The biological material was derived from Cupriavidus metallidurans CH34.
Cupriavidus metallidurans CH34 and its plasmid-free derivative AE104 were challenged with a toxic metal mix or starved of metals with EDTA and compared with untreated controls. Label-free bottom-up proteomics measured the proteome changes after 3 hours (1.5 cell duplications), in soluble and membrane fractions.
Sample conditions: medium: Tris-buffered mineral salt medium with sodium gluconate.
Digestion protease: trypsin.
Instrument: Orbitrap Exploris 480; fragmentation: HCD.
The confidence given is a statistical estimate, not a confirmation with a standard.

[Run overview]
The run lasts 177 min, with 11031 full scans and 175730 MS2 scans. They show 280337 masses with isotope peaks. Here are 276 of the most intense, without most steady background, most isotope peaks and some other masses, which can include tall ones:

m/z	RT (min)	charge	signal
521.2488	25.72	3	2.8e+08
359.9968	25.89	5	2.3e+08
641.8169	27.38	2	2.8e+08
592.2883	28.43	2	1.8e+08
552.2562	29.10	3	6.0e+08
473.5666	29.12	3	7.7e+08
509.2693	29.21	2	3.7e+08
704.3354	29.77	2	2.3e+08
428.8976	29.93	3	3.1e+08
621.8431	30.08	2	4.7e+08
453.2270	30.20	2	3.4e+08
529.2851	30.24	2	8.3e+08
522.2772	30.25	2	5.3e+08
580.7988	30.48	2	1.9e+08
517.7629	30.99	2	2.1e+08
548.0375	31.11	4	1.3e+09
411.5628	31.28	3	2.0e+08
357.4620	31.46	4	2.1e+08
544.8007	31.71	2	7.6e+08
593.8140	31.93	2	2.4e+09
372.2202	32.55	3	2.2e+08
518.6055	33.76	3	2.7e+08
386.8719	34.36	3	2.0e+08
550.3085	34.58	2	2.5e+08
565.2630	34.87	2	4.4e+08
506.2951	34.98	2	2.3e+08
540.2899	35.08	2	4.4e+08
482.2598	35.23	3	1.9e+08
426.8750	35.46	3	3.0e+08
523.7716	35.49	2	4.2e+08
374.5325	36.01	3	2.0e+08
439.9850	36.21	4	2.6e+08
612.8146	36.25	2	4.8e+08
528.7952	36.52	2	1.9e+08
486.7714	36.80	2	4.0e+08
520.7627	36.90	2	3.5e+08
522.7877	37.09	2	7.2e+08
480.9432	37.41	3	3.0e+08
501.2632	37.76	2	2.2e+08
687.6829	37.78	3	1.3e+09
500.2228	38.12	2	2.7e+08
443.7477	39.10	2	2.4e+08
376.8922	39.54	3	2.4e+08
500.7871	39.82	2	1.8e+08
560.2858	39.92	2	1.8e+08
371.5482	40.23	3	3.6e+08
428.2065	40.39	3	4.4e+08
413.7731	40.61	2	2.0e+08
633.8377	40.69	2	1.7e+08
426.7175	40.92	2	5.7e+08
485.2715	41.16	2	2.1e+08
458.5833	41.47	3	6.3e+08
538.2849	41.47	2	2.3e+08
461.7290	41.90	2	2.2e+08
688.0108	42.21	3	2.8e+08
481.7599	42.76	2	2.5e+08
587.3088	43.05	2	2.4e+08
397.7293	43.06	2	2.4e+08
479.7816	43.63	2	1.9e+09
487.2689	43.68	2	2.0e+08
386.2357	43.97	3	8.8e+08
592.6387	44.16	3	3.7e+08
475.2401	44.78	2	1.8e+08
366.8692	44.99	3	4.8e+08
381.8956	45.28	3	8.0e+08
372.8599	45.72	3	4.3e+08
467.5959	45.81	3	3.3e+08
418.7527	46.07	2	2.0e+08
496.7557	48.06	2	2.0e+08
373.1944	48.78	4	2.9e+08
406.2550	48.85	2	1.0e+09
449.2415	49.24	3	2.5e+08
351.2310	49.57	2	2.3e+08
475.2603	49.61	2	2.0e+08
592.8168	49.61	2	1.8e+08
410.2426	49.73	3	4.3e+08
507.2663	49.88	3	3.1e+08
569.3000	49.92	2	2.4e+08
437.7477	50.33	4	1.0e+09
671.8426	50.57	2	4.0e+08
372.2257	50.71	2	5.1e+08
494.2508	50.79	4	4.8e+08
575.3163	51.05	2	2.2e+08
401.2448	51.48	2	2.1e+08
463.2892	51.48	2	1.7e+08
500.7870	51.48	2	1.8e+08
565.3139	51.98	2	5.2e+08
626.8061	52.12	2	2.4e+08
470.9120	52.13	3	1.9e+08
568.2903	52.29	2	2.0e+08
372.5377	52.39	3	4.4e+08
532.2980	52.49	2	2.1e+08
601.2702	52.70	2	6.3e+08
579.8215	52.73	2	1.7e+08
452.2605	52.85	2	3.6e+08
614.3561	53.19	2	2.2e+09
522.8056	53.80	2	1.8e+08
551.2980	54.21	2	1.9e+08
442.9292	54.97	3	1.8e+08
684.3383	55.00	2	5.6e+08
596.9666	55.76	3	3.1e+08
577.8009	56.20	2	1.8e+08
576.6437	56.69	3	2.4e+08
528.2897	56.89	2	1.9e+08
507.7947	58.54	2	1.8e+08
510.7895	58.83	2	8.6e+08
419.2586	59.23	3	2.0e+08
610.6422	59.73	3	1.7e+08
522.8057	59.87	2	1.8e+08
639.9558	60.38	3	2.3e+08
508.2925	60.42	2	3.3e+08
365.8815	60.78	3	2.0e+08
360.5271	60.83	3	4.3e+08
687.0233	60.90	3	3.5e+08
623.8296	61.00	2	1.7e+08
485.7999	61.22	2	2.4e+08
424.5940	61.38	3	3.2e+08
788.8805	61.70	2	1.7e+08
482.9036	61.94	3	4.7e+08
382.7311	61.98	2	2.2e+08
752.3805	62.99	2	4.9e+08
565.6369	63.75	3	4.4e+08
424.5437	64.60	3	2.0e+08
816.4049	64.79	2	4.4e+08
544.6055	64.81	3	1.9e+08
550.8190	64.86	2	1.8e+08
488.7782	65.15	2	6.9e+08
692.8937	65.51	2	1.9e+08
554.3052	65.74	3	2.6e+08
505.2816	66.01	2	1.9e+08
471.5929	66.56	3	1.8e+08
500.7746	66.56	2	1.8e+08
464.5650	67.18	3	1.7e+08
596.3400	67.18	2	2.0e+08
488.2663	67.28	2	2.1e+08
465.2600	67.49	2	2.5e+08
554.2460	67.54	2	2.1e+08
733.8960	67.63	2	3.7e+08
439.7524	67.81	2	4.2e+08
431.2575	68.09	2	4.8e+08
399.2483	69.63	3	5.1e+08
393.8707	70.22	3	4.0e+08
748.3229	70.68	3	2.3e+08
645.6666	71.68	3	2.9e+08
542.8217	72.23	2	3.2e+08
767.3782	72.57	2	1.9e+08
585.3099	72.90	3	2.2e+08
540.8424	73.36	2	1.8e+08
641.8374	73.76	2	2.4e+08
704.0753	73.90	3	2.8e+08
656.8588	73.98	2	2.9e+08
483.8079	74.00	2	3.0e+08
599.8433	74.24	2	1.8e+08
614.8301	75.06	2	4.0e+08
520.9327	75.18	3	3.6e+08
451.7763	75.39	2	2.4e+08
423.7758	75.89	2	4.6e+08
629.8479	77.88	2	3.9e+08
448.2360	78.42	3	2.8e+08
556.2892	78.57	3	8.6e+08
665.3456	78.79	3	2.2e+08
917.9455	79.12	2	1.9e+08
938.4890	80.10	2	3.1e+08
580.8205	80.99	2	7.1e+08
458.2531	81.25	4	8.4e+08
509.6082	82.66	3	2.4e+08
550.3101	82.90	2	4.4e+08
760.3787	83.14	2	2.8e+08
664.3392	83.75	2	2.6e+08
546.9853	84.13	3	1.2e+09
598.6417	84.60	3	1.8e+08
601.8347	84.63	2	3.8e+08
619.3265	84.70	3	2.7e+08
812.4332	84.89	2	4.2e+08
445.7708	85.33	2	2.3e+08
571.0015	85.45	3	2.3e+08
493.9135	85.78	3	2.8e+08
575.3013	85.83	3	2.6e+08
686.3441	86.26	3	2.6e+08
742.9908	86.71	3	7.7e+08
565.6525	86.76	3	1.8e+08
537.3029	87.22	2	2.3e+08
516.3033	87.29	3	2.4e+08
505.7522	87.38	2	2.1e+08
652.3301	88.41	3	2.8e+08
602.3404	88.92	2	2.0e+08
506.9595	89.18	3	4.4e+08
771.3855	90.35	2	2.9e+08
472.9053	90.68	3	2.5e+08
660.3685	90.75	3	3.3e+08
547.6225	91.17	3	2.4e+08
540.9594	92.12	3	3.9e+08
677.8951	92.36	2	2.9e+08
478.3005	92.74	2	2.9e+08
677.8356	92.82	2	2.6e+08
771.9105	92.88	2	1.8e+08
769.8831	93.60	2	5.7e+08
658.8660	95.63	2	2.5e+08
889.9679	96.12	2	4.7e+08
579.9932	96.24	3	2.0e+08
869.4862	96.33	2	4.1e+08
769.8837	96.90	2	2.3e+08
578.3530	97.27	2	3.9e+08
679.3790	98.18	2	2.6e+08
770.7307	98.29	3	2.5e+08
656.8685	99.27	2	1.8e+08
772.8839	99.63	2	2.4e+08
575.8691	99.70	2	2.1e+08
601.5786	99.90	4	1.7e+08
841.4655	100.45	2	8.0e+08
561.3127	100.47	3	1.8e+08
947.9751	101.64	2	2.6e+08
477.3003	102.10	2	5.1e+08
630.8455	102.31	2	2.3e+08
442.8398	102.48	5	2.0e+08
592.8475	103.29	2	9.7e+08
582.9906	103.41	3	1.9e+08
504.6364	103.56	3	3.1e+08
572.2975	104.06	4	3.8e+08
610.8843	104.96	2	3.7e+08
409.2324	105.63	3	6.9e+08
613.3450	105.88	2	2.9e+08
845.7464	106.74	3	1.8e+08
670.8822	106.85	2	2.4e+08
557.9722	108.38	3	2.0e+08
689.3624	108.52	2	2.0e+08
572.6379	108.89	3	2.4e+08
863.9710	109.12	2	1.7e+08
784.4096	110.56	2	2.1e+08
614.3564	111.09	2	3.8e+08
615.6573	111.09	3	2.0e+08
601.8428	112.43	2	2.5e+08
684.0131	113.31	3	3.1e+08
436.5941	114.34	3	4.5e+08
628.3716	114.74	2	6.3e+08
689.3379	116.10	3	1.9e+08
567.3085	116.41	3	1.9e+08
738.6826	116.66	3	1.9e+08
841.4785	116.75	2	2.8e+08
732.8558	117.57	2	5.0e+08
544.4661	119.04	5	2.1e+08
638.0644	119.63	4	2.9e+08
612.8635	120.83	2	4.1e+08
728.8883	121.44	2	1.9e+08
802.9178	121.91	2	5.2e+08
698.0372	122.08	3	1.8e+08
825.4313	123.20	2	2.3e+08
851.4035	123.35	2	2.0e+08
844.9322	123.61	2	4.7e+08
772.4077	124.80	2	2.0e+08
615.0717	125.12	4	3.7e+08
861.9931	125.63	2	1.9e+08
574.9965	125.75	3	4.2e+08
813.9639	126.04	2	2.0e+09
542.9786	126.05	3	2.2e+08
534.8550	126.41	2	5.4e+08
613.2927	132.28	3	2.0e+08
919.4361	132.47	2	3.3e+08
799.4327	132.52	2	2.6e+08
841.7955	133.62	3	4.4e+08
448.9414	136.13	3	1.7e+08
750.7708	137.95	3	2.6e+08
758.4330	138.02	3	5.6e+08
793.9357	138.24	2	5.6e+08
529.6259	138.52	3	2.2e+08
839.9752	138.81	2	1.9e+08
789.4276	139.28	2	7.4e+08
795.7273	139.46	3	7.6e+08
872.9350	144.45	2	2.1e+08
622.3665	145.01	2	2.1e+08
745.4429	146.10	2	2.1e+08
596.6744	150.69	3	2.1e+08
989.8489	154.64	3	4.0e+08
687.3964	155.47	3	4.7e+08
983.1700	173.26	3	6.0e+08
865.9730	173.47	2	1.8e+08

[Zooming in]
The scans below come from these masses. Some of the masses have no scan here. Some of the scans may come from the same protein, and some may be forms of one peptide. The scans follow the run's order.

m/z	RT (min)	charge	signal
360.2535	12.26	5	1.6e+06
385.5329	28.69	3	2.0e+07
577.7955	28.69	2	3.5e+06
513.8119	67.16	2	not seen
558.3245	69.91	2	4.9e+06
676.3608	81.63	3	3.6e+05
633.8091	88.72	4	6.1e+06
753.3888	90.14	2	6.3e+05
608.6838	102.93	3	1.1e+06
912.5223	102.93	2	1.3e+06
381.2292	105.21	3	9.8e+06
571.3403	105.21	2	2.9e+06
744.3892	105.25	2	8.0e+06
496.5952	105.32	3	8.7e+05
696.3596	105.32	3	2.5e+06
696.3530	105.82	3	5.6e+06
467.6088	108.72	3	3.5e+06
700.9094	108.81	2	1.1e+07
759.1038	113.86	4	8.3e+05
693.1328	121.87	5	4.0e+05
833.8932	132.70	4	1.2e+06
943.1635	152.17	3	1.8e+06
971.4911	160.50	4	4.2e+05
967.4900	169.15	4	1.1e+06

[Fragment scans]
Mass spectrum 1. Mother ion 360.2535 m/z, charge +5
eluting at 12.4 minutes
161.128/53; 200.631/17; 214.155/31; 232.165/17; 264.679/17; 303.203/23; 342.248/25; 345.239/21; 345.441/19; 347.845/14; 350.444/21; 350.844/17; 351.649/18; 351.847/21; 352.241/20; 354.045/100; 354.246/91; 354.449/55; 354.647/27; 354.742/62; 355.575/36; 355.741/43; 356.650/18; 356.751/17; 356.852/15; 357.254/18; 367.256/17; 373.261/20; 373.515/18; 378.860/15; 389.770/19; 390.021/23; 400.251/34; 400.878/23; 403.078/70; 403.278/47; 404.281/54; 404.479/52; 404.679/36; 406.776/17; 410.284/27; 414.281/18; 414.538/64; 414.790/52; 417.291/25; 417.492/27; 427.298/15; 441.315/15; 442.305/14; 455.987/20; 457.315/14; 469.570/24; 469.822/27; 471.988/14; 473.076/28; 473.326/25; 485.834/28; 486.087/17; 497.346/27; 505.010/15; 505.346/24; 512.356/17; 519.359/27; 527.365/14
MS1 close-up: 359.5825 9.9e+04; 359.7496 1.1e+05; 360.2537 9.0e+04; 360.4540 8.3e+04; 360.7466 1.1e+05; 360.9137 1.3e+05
Assignments: no ion series assigned
Interpretation: unidentified

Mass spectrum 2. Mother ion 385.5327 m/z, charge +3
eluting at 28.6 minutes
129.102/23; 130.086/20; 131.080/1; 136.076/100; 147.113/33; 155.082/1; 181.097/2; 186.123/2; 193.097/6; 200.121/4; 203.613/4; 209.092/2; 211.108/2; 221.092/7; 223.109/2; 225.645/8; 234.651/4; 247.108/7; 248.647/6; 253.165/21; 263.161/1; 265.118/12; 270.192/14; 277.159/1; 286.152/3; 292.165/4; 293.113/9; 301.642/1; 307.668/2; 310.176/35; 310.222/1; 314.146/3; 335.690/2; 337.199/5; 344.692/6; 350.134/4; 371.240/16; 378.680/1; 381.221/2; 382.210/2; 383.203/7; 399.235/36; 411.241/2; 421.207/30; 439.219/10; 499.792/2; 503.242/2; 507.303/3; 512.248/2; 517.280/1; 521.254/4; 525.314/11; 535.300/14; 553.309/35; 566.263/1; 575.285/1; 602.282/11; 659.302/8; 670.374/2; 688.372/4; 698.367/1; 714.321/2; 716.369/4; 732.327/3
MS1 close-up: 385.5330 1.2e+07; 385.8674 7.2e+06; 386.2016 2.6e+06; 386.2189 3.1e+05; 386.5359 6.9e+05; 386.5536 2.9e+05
Assignments: y1-18 129.102; y1-17 130.086; imm Y 136.076; y1 147.113; int. PG 155.082; int. GY-28 193.097; b3^2 200.121; y3-18^2 211.108; int. GY 221.092; b4^2 248.647; b2-17 253.165; int. YE-28 265.118; b2 270.192; b5^2 277.159; int. RE 286.152; y2-18 292.165; int. YE 293.113; y4^2 301.642; y2 310.176; int. GYE 350.134; a3 371.240; y6^2 378.680; b3-18 381.221; b3-17 382.210; int. REP 383.203; b3 399.235; y3-18 421.207; y3 439.219; y8-18^2 512.248; y8^2 521.254; a5 525.314; b5-18 535.300; b5 553.309; y4 602.282; y5 659.302; a6 688.372; b6-18 698.367; b6 716.369
Interpretation: LREPGYEYK
ID confidence: high
Competing matches: none close

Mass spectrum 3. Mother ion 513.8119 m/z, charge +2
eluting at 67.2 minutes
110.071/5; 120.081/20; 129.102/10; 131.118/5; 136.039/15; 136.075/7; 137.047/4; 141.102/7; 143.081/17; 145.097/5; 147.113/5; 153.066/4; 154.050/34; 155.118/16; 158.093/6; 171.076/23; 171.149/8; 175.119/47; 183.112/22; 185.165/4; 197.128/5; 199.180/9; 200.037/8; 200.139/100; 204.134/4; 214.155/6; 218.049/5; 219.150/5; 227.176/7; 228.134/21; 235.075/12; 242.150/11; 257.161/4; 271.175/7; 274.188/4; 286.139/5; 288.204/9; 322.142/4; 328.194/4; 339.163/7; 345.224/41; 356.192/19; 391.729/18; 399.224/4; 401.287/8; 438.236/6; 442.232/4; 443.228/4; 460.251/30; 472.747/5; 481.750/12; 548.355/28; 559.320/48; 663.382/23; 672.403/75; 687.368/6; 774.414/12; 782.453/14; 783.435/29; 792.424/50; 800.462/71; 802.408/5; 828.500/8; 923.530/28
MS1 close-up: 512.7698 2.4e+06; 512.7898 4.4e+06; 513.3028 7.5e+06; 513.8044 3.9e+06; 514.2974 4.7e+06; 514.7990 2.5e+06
Assignments: no ion series assigned
Interpretation: unidentified

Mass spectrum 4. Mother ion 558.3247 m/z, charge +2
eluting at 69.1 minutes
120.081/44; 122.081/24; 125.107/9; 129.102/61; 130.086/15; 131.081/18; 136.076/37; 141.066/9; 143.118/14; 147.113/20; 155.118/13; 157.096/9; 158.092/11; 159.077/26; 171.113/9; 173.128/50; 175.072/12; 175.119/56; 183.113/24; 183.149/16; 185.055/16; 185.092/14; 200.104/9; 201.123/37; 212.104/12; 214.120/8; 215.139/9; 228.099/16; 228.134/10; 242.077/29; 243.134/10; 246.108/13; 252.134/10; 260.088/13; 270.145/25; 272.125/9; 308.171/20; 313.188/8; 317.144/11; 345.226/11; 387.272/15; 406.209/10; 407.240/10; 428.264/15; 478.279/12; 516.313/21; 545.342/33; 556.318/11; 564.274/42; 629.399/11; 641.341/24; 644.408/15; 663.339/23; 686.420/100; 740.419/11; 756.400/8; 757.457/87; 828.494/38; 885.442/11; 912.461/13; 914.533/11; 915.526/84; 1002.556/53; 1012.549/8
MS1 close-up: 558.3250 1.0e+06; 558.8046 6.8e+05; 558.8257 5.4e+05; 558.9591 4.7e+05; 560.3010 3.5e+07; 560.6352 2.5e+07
Assignments: int. SA-28 131.081; int. SA-18 141.066; int. GL-28 143.118; y1-17 158.092; int. SA 159.077; int. GL 171.113; a2 173.128; int. SS 175.072; y1 175.119; b2-18 183.113; int. AAG 200.104; b2 201.123; int. LE-28 215.139; int. SSA-18 228.099; int. LE 243.134; int. SSA 246.108; b3-18 270.145; int. AAGL 313.188; int. SSAA 317.144; y3 387.272; y4 516.313; y5 629.399; y6 686.420; y7 757.457; y8 828.494; y9 915.526; y10 1002.556
Interpretation: LSSAAGLELVR
ID confidence: high
Competing matches: none close
Likely interfering peptide: GHLVAYVGDVVGTGSSR (3+, m/z 558.63): b3 308.171; b4 407.240; b5 478.279; y6 564.274; b6 641.341; y7 663.339; b9 912.461

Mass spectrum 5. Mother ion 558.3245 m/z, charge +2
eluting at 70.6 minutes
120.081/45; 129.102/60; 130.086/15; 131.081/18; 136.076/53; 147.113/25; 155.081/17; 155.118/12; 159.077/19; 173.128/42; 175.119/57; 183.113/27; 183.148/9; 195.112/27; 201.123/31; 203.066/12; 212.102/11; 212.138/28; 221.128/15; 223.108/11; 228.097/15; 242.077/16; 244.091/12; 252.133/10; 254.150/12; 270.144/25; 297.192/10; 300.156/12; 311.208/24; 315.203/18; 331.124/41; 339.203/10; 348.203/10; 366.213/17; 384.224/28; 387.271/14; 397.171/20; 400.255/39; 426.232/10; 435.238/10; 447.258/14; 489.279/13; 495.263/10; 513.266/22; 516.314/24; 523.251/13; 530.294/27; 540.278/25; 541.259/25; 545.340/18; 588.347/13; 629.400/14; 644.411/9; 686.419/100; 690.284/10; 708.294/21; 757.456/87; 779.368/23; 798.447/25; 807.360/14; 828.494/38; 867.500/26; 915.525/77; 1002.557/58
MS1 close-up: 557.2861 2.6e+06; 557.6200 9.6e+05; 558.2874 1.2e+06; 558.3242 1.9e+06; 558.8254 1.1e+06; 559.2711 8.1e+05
The same precursor as scan 4, but 2 min later. The peaks in common include scan 4's y3, y4, y5, y6, y7, y8, y9 and y10.
Assignments: a2 173.128; y1 175.119; b2-18 183.113; b2 201.123; b3-18 270.144; int. GLE 300.156; y5^2 315.203; y3 387.271; y4 516.314; y5 629.400; y6 686.419; y7 757.456; y8 828.494; y9 915.525; y10 1002.557
Interpretation: LSSAAGLELVR
ID confidence: high
Competing matches: none close

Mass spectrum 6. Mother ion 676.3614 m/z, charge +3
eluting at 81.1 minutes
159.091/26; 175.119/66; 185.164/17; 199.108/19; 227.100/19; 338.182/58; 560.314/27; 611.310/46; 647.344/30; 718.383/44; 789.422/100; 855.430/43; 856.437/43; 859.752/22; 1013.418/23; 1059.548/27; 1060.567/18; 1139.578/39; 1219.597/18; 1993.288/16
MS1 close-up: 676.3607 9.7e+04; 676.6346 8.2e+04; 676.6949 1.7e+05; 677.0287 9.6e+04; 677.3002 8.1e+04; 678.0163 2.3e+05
Assignments: y1 175.119; int. PE-28 199.108; int. PE 227.100; y6 560.314; b5 611.310; y7 647.344; y8 718.383; y9 789.422; b7 855.430; b7 M+1 856.437; y13 1059.548; b11 1139.578
Interpretation: LRPEDPFLGGGVAASGAVASR
ID confidence: fairly high
Competing matches: none close

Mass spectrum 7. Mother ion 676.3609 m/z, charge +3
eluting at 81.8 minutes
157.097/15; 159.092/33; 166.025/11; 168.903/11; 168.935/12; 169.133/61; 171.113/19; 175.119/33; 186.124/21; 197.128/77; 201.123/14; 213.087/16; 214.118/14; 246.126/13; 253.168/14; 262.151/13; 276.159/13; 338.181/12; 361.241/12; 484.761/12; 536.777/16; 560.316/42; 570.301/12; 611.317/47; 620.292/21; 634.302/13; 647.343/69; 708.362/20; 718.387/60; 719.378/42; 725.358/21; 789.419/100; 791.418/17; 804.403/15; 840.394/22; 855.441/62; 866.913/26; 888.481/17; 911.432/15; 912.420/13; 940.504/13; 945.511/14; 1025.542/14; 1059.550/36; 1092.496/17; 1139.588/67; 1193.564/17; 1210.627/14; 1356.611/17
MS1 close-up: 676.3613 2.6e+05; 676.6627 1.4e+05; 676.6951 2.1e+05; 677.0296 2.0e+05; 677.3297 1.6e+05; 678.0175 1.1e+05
Same precursor as scan 6. Shared peaks include that scan's b7, b11, y1, y6, y7, y8, y9 and y13.
Assignments: int. GV 157.097; int. LG 171.113; y1 175.119; int. DP 213.087; int. GGV 214.118; b2-17 253.168; y2 262.151; b8^2 484.761; y6 560.316; b11^2 570.301; b5 611.317; y7 647.343; b6 708.362; y8 718.387; y9 789.419; b7 855.441; y10 888.481; y11 945.511; b9 1025.542; y13 1059.550; b11 1139.588
Interpretation: LRPEDPFLGGGVAASGAVASR
ID confidence: high
Competing matches: none close

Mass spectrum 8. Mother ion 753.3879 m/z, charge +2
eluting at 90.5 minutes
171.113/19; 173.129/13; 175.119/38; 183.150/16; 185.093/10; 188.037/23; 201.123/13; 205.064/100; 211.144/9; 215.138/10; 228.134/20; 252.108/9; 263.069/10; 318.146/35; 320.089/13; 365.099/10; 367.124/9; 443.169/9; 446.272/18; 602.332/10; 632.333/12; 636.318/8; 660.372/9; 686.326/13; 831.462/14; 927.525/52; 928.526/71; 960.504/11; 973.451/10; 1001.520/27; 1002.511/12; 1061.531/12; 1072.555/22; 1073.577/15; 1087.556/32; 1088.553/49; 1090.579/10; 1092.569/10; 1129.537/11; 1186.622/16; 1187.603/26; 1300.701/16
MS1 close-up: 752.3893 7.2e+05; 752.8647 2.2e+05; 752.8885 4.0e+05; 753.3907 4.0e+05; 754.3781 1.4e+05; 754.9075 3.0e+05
Assignments: y1 175.119; b2 205.064; b3 318.146; y4 446.272; y6 660.372; y9 927.525; y9 M+1 928.526; y10 1087.556; y10 M+1 1088.553; y11 1186.622
Interpretation: GM[Oxidation]IVC[Carbamidomethyl]PGLVDLSAR isolated at M+2
ID confidence: high
Competing matches: none close

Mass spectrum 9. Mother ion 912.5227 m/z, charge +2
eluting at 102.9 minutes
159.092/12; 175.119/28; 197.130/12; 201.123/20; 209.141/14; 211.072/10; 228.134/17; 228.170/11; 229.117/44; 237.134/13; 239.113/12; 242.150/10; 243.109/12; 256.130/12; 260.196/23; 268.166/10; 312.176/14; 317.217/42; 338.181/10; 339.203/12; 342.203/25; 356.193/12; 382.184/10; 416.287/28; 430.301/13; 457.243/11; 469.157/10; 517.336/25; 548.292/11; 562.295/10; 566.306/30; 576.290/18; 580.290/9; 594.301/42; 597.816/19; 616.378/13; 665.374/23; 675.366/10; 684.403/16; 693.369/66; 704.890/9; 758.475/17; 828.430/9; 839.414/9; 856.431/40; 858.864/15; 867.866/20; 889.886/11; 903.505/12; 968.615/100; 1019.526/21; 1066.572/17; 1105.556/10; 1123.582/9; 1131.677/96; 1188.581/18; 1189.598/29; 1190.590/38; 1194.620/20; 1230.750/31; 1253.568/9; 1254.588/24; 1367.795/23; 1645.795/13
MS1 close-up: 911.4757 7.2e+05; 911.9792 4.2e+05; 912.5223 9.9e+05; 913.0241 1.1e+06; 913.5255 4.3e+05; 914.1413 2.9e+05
Assignments: int. TV 201.123; int. HV-28 209.141; b2 228.134; int. HV 237.134; int. TH 239.113; int. LGA 242.150; int. NQ 243.109; y2 260.196; int. PLG 268.166; y3 317.217; b3-18 338.181; int. PLGA 339.203; b3 356.193; y4 416.287; b4 457.243; y5 517.336; b10^2 562.295; a5 566.306; b5-18 576.290; b5 594.301; b11^2 597.816; a6 665.374; b6-18 675.366; y13^2 684.403; b6 693.369; b13^2 704.890; y8 758.475; b7-17 839.414; b7 856.431; precursor-18^2 903.505; y10 968.615; b9 1066.572; b10 1123.582; y11 1131.677; b11 1194.620; y12 1230.750; y13 1367.795
Interpretation: LNQTHVYPLGALTVGLK
ID confidence: high
Competing matches: none close

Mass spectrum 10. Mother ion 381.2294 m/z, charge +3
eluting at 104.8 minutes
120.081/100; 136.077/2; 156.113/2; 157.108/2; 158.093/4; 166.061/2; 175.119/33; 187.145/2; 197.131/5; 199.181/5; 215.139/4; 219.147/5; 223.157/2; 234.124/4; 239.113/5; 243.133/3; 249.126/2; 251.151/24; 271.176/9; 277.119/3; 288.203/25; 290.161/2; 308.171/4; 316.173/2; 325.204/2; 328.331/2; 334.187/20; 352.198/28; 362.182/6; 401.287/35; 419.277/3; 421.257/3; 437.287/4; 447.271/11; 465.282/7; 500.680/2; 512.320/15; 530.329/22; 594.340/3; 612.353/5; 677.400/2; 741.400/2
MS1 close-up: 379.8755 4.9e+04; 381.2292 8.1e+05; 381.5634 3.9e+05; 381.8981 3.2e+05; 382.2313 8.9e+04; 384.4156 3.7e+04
Assignments: imm F 120.081; y1-18 157.108; y1-17 158.093; y1 175.119; int. TI-28 187.145; int. TI 215.139; a2 223.157; int. HT 239.113; int. EL 243.133; b2 251.151; y2-17 271.176; int. FE 277.119; y2 288.203; b3-18 334.187; b3 352.198; y3 401.287; a4 437.287; b4-18 447.271; b4 465.282; y4-18 512.320; y4 530.329; b5-18 594.340; b5 612.353; y5 677.400
Interpretation: LHTIFELIR
ID confidence: high
Competing matches: none close

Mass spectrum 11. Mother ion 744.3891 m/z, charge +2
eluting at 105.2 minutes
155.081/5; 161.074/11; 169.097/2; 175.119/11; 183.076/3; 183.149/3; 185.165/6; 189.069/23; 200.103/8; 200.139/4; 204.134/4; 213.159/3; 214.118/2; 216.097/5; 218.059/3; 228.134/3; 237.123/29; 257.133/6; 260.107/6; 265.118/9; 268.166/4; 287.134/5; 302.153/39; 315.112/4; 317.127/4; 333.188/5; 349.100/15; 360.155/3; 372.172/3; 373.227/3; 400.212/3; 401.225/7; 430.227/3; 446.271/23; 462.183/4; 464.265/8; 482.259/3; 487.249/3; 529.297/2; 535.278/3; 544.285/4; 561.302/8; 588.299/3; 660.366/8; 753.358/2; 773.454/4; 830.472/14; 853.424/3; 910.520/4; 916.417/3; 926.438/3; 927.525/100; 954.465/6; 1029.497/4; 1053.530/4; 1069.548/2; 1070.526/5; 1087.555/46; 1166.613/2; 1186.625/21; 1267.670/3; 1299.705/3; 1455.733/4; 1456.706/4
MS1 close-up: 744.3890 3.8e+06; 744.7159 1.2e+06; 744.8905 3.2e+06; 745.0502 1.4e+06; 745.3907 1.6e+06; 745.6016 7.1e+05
Assignments: int. PG 155.081; a2 161.074; y1 175.119; int. IV-28 185.165; b2 189.069; int. IV 213.159; int. VC[Carbamidomethyl] 260.107; int. PGL 268.166; b3 302.153; int. C[Carbamidomethyl]PG 315.112; y3 333.188; a4 373.227; b4 401.225; y4 446.271; y9^2 464.265; int. PGLVD 482.259; y10-18^2 535.278; y10^2 544.285; y5 561.302; y6 660.366; y7 773.454; y8 830.472; y9 927.525; y10-18 1069.548; y10-17 1070.526; y10 1087.555; y11 1186.625; y12 1299.705
Interpretation: GMIVC[Carbamidomethyl]PGLVDLSAR
ID confidence: high
Competing matches: none close
Likely interfering peptide: TYATNILGMTLVTHQTGPEGK (3+, m/z 744.72): y2 204.134; b2 265.118; y4 430.227; y5 487.249; y6 588.299; y9 954.465; y10 1053.530; y11 1166.613; y12 1267.670; y14 1455.733

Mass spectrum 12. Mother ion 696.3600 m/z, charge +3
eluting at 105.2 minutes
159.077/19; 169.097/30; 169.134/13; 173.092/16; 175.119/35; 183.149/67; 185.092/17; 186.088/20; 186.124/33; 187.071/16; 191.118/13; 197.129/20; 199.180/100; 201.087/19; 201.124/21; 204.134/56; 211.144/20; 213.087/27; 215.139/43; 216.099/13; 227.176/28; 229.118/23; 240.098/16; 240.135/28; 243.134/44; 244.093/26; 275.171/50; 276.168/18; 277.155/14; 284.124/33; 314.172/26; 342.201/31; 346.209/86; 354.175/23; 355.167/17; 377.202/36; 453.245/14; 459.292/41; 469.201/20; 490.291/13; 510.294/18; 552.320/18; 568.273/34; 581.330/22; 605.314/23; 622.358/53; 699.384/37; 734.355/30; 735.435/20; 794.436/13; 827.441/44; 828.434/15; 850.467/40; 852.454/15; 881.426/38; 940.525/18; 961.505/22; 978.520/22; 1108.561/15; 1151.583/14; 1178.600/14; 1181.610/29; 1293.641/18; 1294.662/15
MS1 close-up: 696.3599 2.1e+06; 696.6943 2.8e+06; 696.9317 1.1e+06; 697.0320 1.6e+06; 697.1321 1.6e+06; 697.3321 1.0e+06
Assignments: y2-18 186.124; a2 199.180; y2 204.134; b2 227.176; int. PAA 240.135; y3 275.171; int. DPA 284.124; b3 342.201; y4 346.209; int. PAAN 354.175; int. PAANV 453.245; y5 459.292; b5 510.294; int. PAANVD 568.273; b6 581.330; y6 622.358; y7 735.435; b8 794.436; y8 850.467; y9-17 961.505; y9 978.520; y11 1178.600; y12 1293.641
Interpretation: LIDPAANVDAEQDLYIAAGK
ID confidence: high
Competing matches: none close

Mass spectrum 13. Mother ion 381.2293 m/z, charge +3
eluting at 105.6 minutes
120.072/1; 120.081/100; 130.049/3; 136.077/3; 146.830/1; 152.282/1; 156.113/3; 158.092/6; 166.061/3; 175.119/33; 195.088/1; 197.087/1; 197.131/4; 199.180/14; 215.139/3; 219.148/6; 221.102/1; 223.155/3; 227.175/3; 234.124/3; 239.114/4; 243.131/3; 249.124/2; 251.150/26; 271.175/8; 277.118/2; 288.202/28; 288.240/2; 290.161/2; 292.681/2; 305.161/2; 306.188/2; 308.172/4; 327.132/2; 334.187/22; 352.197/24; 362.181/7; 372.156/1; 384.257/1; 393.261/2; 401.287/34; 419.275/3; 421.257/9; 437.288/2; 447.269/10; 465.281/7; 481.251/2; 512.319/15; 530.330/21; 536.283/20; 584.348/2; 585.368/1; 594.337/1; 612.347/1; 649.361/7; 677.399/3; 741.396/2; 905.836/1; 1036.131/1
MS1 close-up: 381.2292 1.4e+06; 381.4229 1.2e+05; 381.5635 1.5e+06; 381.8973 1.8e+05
Same precursor as scan 10. Recurring here: scan 10's b3, b4, b5, y1, y2, y3, y4 and y5.
Assignments: imm F 120.081; y1-17 158.092; y1 175.119; int. LI-28 199.180; int. TI 215.139; int. HT-18 221.102; a2 223.155; int. LI 227.175; int. HT 239.114; int. EL 243.131; int. FE-28 249.124; b2 251.150; y2-17 271.175; int. FE 277.118; y2 288.202; b3-18 334.187; b3 352.197; y3-17 384.257; y3 401.287; a4 437.288; b4-18 447.269; b4 465.281; y4-18 512.319; y4 530.330; b5-18 594.337; b5 612.347; y5 677.399; b6 741.396
Interpretation: LHTIFELIR
ID confidence: high
Competing matches: none close

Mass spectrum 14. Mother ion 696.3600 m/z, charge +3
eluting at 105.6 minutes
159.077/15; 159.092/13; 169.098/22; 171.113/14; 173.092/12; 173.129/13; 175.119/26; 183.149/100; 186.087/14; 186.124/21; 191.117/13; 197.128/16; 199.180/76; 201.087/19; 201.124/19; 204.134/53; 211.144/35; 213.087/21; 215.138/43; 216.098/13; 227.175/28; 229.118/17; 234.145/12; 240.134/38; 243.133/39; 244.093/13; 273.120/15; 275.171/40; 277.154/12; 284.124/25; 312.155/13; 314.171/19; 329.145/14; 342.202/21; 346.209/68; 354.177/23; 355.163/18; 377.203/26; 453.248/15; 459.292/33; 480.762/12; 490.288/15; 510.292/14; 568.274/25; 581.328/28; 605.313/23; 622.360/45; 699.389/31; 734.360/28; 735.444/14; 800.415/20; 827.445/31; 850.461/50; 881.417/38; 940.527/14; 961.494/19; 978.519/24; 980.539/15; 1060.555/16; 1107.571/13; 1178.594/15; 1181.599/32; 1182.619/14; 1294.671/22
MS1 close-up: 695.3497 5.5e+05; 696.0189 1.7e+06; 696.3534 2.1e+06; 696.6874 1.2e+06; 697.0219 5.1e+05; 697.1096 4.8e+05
Same precursor as scan 12 and at about the same time. Shared peaks include scan 12's y3, y4, y5, y6, y7, y8, y9 and y11.
Assignments: y2-18 186.124; a2 199.180; y2 204.134; b2 227.175; int. PAA 240.134; y3 275.171; int. DPA 284.124; int. NVD 329.145; b3 342.202; y4 346.209; int. PAAN 354.177; int. DPAA 355.163; int. PAANV 453.248; y5 459.292; y9-18^2 480.762; b5 510.292; int. PAANVD 568.274; b6 581.328; y6 622.360; y7 735.444; y8 850.461; y9-17 961.494; y9 978.519; y10 1107.571; y11 1178.594
Interpretation: LIDPAANVDAEQDLYIAAGK
ID confidence: high
Competing matches: none close

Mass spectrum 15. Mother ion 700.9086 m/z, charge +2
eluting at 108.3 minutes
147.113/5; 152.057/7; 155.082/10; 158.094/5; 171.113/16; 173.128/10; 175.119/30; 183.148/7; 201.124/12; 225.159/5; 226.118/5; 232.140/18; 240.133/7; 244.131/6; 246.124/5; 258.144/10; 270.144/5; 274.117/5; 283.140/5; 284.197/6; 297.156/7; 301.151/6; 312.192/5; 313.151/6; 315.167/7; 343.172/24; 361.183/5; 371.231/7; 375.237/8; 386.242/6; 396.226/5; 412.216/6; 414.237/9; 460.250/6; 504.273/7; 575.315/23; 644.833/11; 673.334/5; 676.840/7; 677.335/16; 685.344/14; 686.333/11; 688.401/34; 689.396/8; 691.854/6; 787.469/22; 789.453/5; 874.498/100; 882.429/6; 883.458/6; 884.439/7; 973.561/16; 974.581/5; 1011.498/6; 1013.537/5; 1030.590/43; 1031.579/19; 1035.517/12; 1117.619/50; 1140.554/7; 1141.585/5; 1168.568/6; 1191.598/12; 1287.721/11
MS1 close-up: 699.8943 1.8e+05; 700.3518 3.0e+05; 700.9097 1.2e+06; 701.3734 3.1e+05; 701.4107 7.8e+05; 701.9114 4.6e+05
Assignments: y1-17 158.094; b2 171.113; int. LS-28 173.128; y1 175.119; int. LS 201.124; int. SGV-18 226.118; int. GLS-18 240.133; int. SGV 244.131; int. GLS 258.144; b3 284.197; int. GLSG 315.167; b4 371.231; y3 375.237; y4 504.273; y5 575.315; y6 688.401; y7 787.469; y8 874.498; y9 973.561; y10 1030.590; y11 1117.619; y13 1287.721
Interpretation: LGLSGVSVIAETVR
ID confidence: high
Competing matches: none close

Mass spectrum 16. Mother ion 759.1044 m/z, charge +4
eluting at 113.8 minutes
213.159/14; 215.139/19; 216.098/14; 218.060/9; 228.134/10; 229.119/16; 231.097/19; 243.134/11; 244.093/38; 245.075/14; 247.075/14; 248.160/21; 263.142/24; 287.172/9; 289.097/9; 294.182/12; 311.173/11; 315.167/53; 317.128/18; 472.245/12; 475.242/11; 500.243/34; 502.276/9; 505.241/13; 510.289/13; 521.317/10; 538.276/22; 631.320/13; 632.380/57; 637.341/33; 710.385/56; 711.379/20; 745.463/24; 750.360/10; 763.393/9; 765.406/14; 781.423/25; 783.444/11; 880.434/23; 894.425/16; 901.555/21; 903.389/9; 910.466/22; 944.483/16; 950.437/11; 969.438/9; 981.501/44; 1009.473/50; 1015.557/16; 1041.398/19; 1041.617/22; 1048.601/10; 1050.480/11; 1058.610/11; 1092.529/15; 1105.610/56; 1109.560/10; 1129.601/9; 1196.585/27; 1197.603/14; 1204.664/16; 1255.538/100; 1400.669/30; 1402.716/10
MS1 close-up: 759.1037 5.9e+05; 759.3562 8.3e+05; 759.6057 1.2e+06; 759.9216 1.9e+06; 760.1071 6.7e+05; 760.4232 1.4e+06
Assignments: a3 216.098; b3 244.093; y2 248.160; int. AGC[Carbamidomethyl] 289.097; int. MGQ 317.128; y4 500.243; y6 710.385; y7 781.423; y17^2 894.425; b9 903.389; y8 910.466; y18-17^2 950.437; y9 981.501; y19^2 1009.473; y10-17 1092.529; y10 1109.560; y11 1196.585
Interpretation: GDALTEMGQLTEAGC[Carbamidomethyl]VGFSQAEAPIHDTK
ID confidence: fairly high
Competing matches: none close
Likely interfering peptide: SNLVGM[Oxidation]GVLPLQFK (2+, m/z 759.92): y2 294.182; b3 315.167; y5 632.380; y6 745.463; y8 901.555; y10 1105.610

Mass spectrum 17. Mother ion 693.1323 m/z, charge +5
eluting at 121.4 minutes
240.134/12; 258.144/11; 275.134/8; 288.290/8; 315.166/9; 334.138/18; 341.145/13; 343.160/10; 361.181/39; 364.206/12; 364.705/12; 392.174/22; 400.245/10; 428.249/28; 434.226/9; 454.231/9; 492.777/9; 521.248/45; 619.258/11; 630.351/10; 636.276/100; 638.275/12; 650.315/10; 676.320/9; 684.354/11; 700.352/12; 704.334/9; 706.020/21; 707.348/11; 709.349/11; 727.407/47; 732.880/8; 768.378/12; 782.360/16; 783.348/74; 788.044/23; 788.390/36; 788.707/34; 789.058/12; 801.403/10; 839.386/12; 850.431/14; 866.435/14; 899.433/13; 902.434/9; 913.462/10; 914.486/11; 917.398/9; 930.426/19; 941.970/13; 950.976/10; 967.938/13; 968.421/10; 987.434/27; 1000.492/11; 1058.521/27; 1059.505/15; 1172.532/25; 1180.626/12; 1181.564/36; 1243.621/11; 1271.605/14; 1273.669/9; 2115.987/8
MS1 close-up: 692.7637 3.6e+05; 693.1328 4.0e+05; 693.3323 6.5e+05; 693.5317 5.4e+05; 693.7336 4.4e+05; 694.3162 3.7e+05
Assignments: b2-18 240.134; b2 258.144; b3 315.166; y6^2 392.174; b4 428.249; y3 434.226; y4 521.248; y5-17 619.258; y5 636.276; b19^3 706.020; y6 783.348; b21^3 788.044; b15^2 850.431; y7 930.426; b17-17^2 941.970; y8 987.434; b9 1000.492; b19^2 1058.521; b21^2 1181.564
Interpretation: KEGLPVTC[Carbamidomethyl]DVNIHHVSLTDMDIGFFN[Deamidated]SQMR
ID confidence: fairly high
Competing matches: none close

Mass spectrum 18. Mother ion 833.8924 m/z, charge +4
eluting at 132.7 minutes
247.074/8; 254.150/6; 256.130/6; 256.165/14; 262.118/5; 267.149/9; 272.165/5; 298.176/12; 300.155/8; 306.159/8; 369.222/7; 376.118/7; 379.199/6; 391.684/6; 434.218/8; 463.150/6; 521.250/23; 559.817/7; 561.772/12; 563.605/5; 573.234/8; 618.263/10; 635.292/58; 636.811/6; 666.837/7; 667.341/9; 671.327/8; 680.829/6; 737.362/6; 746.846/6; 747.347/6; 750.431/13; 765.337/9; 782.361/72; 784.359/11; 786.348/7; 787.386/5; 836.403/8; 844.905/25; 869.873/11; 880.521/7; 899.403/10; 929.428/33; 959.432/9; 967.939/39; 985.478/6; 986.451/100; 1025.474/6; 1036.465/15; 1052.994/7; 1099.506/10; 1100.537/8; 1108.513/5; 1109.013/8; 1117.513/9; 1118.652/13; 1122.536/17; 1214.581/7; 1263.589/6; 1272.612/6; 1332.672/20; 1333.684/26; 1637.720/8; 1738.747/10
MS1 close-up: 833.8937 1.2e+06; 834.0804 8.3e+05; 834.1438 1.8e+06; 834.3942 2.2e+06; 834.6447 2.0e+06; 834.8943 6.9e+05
Assignments: int. DM 247.074; int. FN 262.118; int. PVT 298.176; b3 300.155; y2 306.159; b4-18 379.199; y6^2 391.684; y3 434.218; int. TDMD 463.150; y4 521.250; int. PVTC[Carbamidomethyl]D 573.234; y5-17 618.263; y5 635.292; y6-17 765.337; y6 782.361; y7 929.428; b18-18^2 985.478; y8 986.451; b20-18^2 1108.513; b20-18^2 M+1 1109.013; b20^2 1117.513
Interpretation: EGLPVTC[Carbamidomethyl]DVNIHHVSLTDMDIGFFNSQMR
ID confidence: fairly high
Competing matches: none close

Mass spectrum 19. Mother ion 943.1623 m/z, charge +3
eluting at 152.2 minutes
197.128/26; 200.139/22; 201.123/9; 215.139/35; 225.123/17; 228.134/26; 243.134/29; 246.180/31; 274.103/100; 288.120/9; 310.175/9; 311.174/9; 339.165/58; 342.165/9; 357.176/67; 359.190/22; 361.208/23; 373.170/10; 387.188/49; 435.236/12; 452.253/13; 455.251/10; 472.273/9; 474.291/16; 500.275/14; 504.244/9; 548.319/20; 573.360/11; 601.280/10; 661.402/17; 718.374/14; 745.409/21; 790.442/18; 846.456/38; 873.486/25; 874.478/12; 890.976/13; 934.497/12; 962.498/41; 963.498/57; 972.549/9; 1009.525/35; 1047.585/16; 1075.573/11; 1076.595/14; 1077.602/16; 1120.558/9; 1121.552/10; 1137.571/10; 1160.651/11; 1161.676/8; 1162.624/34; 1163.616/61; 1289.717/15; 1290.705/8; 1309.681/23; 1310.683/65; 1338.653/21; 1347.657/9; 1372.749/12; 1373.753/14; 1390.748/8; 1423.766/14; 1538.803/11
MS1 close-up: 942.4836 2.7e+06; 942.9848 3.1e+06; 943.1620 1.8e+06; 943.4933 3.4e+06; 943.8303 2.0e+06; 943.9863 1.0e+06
Assignments: y2 246.180; b3 274.103; a4 359.190; y3 361.208; int. TGDV 373.170; b4 387.188; int. PLSH 435.236; a5 472.273; y4 474.291; b5 500.275; int. PLSHI 548.319; y5 573.360; int. PLSHIL 661.402; y7 745.409; y8 846.456; b9 934.497; y9 1009.525; b10 1047.585; y10-17 1120.558; y10-17 M+1 1121.552; y10 1137.571; b12 1289.717; y12 1338.653; b13-18 1372.749; b13-18 M+1 1373.753; b13 1390.748
Interpretation: SGEILPLSHILETVSNQYTGDVIDVK
ID confidence: high
Competing matches: none close

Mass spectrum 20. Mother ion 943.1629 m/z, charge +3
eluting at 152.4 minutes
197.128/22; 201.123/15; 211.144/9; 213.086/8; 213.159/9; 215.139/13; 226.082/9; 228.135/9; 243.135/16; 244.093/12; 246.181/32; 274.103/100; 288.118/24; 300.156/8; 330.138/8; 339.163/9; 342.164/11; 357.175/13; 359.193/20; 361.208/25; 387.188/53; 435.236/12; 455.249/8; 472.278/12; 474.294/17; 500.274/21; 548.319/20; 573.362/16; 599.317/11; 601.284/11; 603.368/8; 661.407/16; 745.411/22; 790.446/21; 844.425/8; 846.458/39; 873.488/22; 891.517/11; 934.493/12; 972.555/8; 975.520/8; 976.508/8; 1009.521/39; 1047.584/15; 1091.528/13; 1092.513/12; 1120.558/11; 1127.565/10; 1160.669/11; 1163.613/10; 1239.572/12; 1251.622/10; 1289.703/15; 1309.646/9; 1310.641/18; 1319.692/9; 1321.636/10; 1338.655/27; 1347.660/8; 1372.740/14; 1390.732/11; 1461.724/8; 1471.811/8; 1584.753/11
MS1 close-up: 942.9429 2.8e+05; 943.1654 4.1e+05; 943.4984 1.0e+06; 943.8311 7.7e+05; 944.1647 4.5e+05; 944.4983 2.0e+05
Same precursor as scan 19 and at about the same time. The peaks in common include that scan's y2, y3, y4, y5, y7, y8, y9 and y12.
Assignments: int. LS 201.123; int. LP 211.144; int. VI 213.159; int. EI-28 215.139; int. EI 243.135; y2 246.181; b3 274.103; int. GEI 300.156; a4 359.193; y3 361.208; b4 387.188; int. PLSH 435.236; a5 472.278; y4 474.294; b5 500.274; int. PLSHI 548.319; y5 573.362; int. PLSHIL 661.407; y7 745.411; y8 846.458; b9 934.493; y9 1009.521; b10 1047.584; y10-17 1120.558; b11 1160.669; y11 1251.622; b12 1289.703; y12-17 1321.636; y12 1338.655; b13-18 1372.740; b14-18 1471.811
Interpretation: SGEILPLSHILETVSNQYTGDVIDVK
ID confidence: high
Competing matches: none close

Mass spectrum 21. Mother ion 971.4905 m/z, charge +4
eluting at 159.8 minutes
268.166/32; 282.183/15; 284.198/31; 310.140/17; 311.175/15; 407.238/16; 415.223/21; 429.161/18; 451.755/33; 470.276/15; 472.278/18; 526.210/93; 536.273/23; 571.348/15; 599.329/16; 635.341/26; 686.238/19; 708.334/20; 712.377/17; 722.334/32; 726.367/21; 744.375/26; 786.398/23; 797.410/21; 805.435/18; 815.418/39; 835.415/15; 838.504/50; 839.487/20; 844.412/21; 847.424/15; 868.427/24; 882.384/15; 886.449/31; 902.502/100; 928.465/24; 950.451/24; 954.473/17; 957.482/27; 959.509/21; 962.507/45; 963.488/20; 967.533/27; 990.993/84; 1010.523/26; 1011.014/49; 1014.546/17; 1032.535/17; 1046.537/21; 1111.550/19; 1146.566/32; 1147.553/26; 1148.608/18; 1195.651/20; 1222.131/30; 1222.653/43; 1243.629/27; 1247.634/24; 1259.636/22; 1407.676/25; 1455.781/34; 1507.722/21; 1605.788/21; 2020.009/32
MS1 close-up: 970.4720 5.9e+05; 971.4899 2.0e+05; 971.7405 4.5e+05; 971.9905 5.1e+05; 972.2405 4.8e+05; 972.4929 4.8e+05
Assignments: b3-18 268.166; int. PPD 310.140; y3 407.238; b4 415.223; int. PDTD 429.161; y8^2 451.755; y4-64 472.278; int. PPDTD 526.210; y4 536.273; y5 635.341; b7-18 726.367; b7 744.375; b8-18 797.410; y7 805.435; b8 815.418; y8-64 838.504; b9-18 868.427; b9 886.449; y8 902.502; y36^4 928.465; b10 957.482; y18^2 990.993; b12-18 1111.550; y10 1146.566; y11-64 1195.651; b14 1243.629; y11 1259.636; y13 1455.781
Interpretation: ATLESELAAATAGGVTSLVC[Carbamidomethyl]PPDTDPVLDEPGLVEM[Oxidation]LK
ID confidence: fairly high
Competing matches: none close

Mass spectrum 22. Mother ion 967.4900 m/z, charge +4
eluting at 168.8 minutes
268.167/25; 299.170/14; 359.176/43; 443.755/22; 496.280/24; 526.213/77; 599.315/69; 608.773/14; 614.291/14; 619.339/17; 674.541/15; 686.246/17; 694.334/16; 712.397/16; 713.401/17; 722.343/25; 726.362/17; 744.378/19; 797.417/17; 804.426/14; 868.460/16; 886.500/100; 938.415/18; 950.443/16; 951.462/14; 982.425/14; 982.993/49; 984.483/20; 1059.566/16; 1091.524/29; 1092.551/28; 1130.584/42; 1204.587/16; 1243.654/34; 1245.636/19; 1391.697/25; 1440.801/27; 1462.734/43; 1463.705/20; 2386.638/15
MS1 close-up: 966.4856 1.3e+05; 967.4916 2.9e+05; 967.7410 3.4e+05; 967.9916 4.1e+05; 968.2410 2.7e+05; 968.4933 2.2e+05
Compared with scan 21, the neutral mass is about 16.00 Da lighter. Shared peaks include that scan's b7. Moved by the same mass, divided by the ion's charge: scan 21's y5 to 619.339, y8 to 886.500, y8^2 to 443.755, y10 to 1130.584, y11 to 1243.654.
Assignments: b3-18 268.167; y8^2 443.755; int. PPDTD 526.213; y5 619.339; b7-18 726.362; b7 744.378; y8 886.500; y18^2 982.993; y10 1130.584; y11 1243.654
Interpretation: ATLESELAAATAGGVTSLVC[Carbamidomethyl]PPDTDPVLDEPGLVEMLK
ID confidence: low
Competing matches: none close

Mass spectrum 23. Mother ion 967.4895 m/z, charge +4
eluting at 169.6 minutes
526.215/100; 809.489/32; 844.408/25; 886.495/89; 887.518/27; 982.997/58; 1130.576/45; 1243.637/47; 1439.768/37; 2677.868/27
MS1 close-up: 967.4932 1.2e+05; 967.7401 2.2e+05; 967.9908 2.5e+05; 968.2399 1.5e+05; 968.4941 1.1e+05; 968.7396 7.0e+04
Relative to scan 21, the neutral mass is about 16.00 Da lighter. Shared peaks include that scan's b14. Shifted by that mass, divided by the ion's charge: scan 21's y8 to 886.495, y10 to 1130.576, y13 to 1439.768, y18^2 to 982.997.
Assignments: int. PPDTD 526.215; y8 886.495; y18^2 982.997; y10 1130.576; b14 1243.637; y13 1439.768
Interpretation: ATLESELAAATAGGVTSLVC[Carbamidomethyl]PPDTDPVLDEPGLVEMLK
ID confidence: low
Competing matches: none close

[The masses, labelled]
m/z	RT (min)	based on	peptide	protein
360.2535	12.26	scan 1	unlabelled	-
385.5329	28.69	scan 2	LREPGYEYK	pyrX
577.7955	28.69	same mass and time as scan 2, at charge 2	LREPGYEYK	pyrX
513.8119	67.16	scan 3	unlabelled	-
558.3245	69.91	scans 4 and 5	LSSAAGLELVR	pyrX
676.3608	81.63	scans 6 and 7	LRPEDPFLGGGVAASGAVASR	pyrX
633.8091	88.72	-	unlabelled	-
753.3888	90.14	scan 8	GM[Oxidation]IVC[Carbamidomethyl]PGLVDLSAR isolated at M+2	pyrX
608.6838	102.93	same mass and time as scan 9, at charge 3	LNQTHVYPLGALTVGLK	pyrX
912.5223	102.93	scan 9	LNQTHVYPLGALTVGLK	pyrX
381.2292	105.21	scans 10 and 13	LHTIFELIR	pyrX
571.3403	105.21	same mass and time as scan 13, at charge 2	LHTIFELIR	pyrX
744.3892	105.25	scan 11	GMIVC[Carbamidomethyl]PGLVDLSAR	pyrX
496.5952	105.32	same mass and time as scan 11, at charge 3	GMIVC[Carbamidomethyl]PGLVDLSAR	pyrX
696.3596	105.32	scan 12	LIDPAANVDAEQDLYIAAGK	pyrX
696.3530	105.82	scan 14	LIDPAANVDAEQDLYIAAGK	pyrX
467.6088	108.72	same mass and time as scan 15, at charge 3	LGLSGVSVIAETVR	pyrX
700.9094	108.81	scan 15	LGLSGVSVIAETVR	pyrX
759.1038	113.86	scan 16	GDALTEMGQLTEAGC[Carbamidomethyl]VGFSQAEAPIHDTK	pyrX
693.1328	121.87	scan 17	KEGLPVTC[Carbamidomethyl]DVNIHHVSLTDMDIGFFN[Deamidated]SQMR	pyrX
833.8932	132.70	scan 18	EGLPVTC[Carbamidomethyl]DVNIHHVSLTDMDIGFFNSQMR	pyrX
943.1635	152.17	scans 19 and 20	SGEILPLSHILETVSNQYTGDVIDVK	PepSY domain-containing protein (Q1LCY6)
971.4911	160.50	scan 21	ATLESELAAATAGGVTSLVC[Carbamidomethyl]PPDTDPVLDEPGLVEM[Oxidation]LK	pyrX
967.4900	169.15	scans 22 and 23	ATLESELAAATAGGVTSLVC[Carbamidomethyl]PPDTDPVLDEPGLVEMLK (uncertain)	pyrX, if the peptide is right

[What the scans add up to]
- Scans 2, 4, 5, 6, 7, 8, 9, 10, 11, 12, 13, 14, 15, 16, 17, 18 and 21: 12 peptides of Dihydroorotase (DHOase) (pyrX, Q1LJR4). These scans cover residues 25-44, 65-125, 131-176, 194-237, 248-258 and 262-291 of its 439 residues. Scans 22 and 23 may belong here too.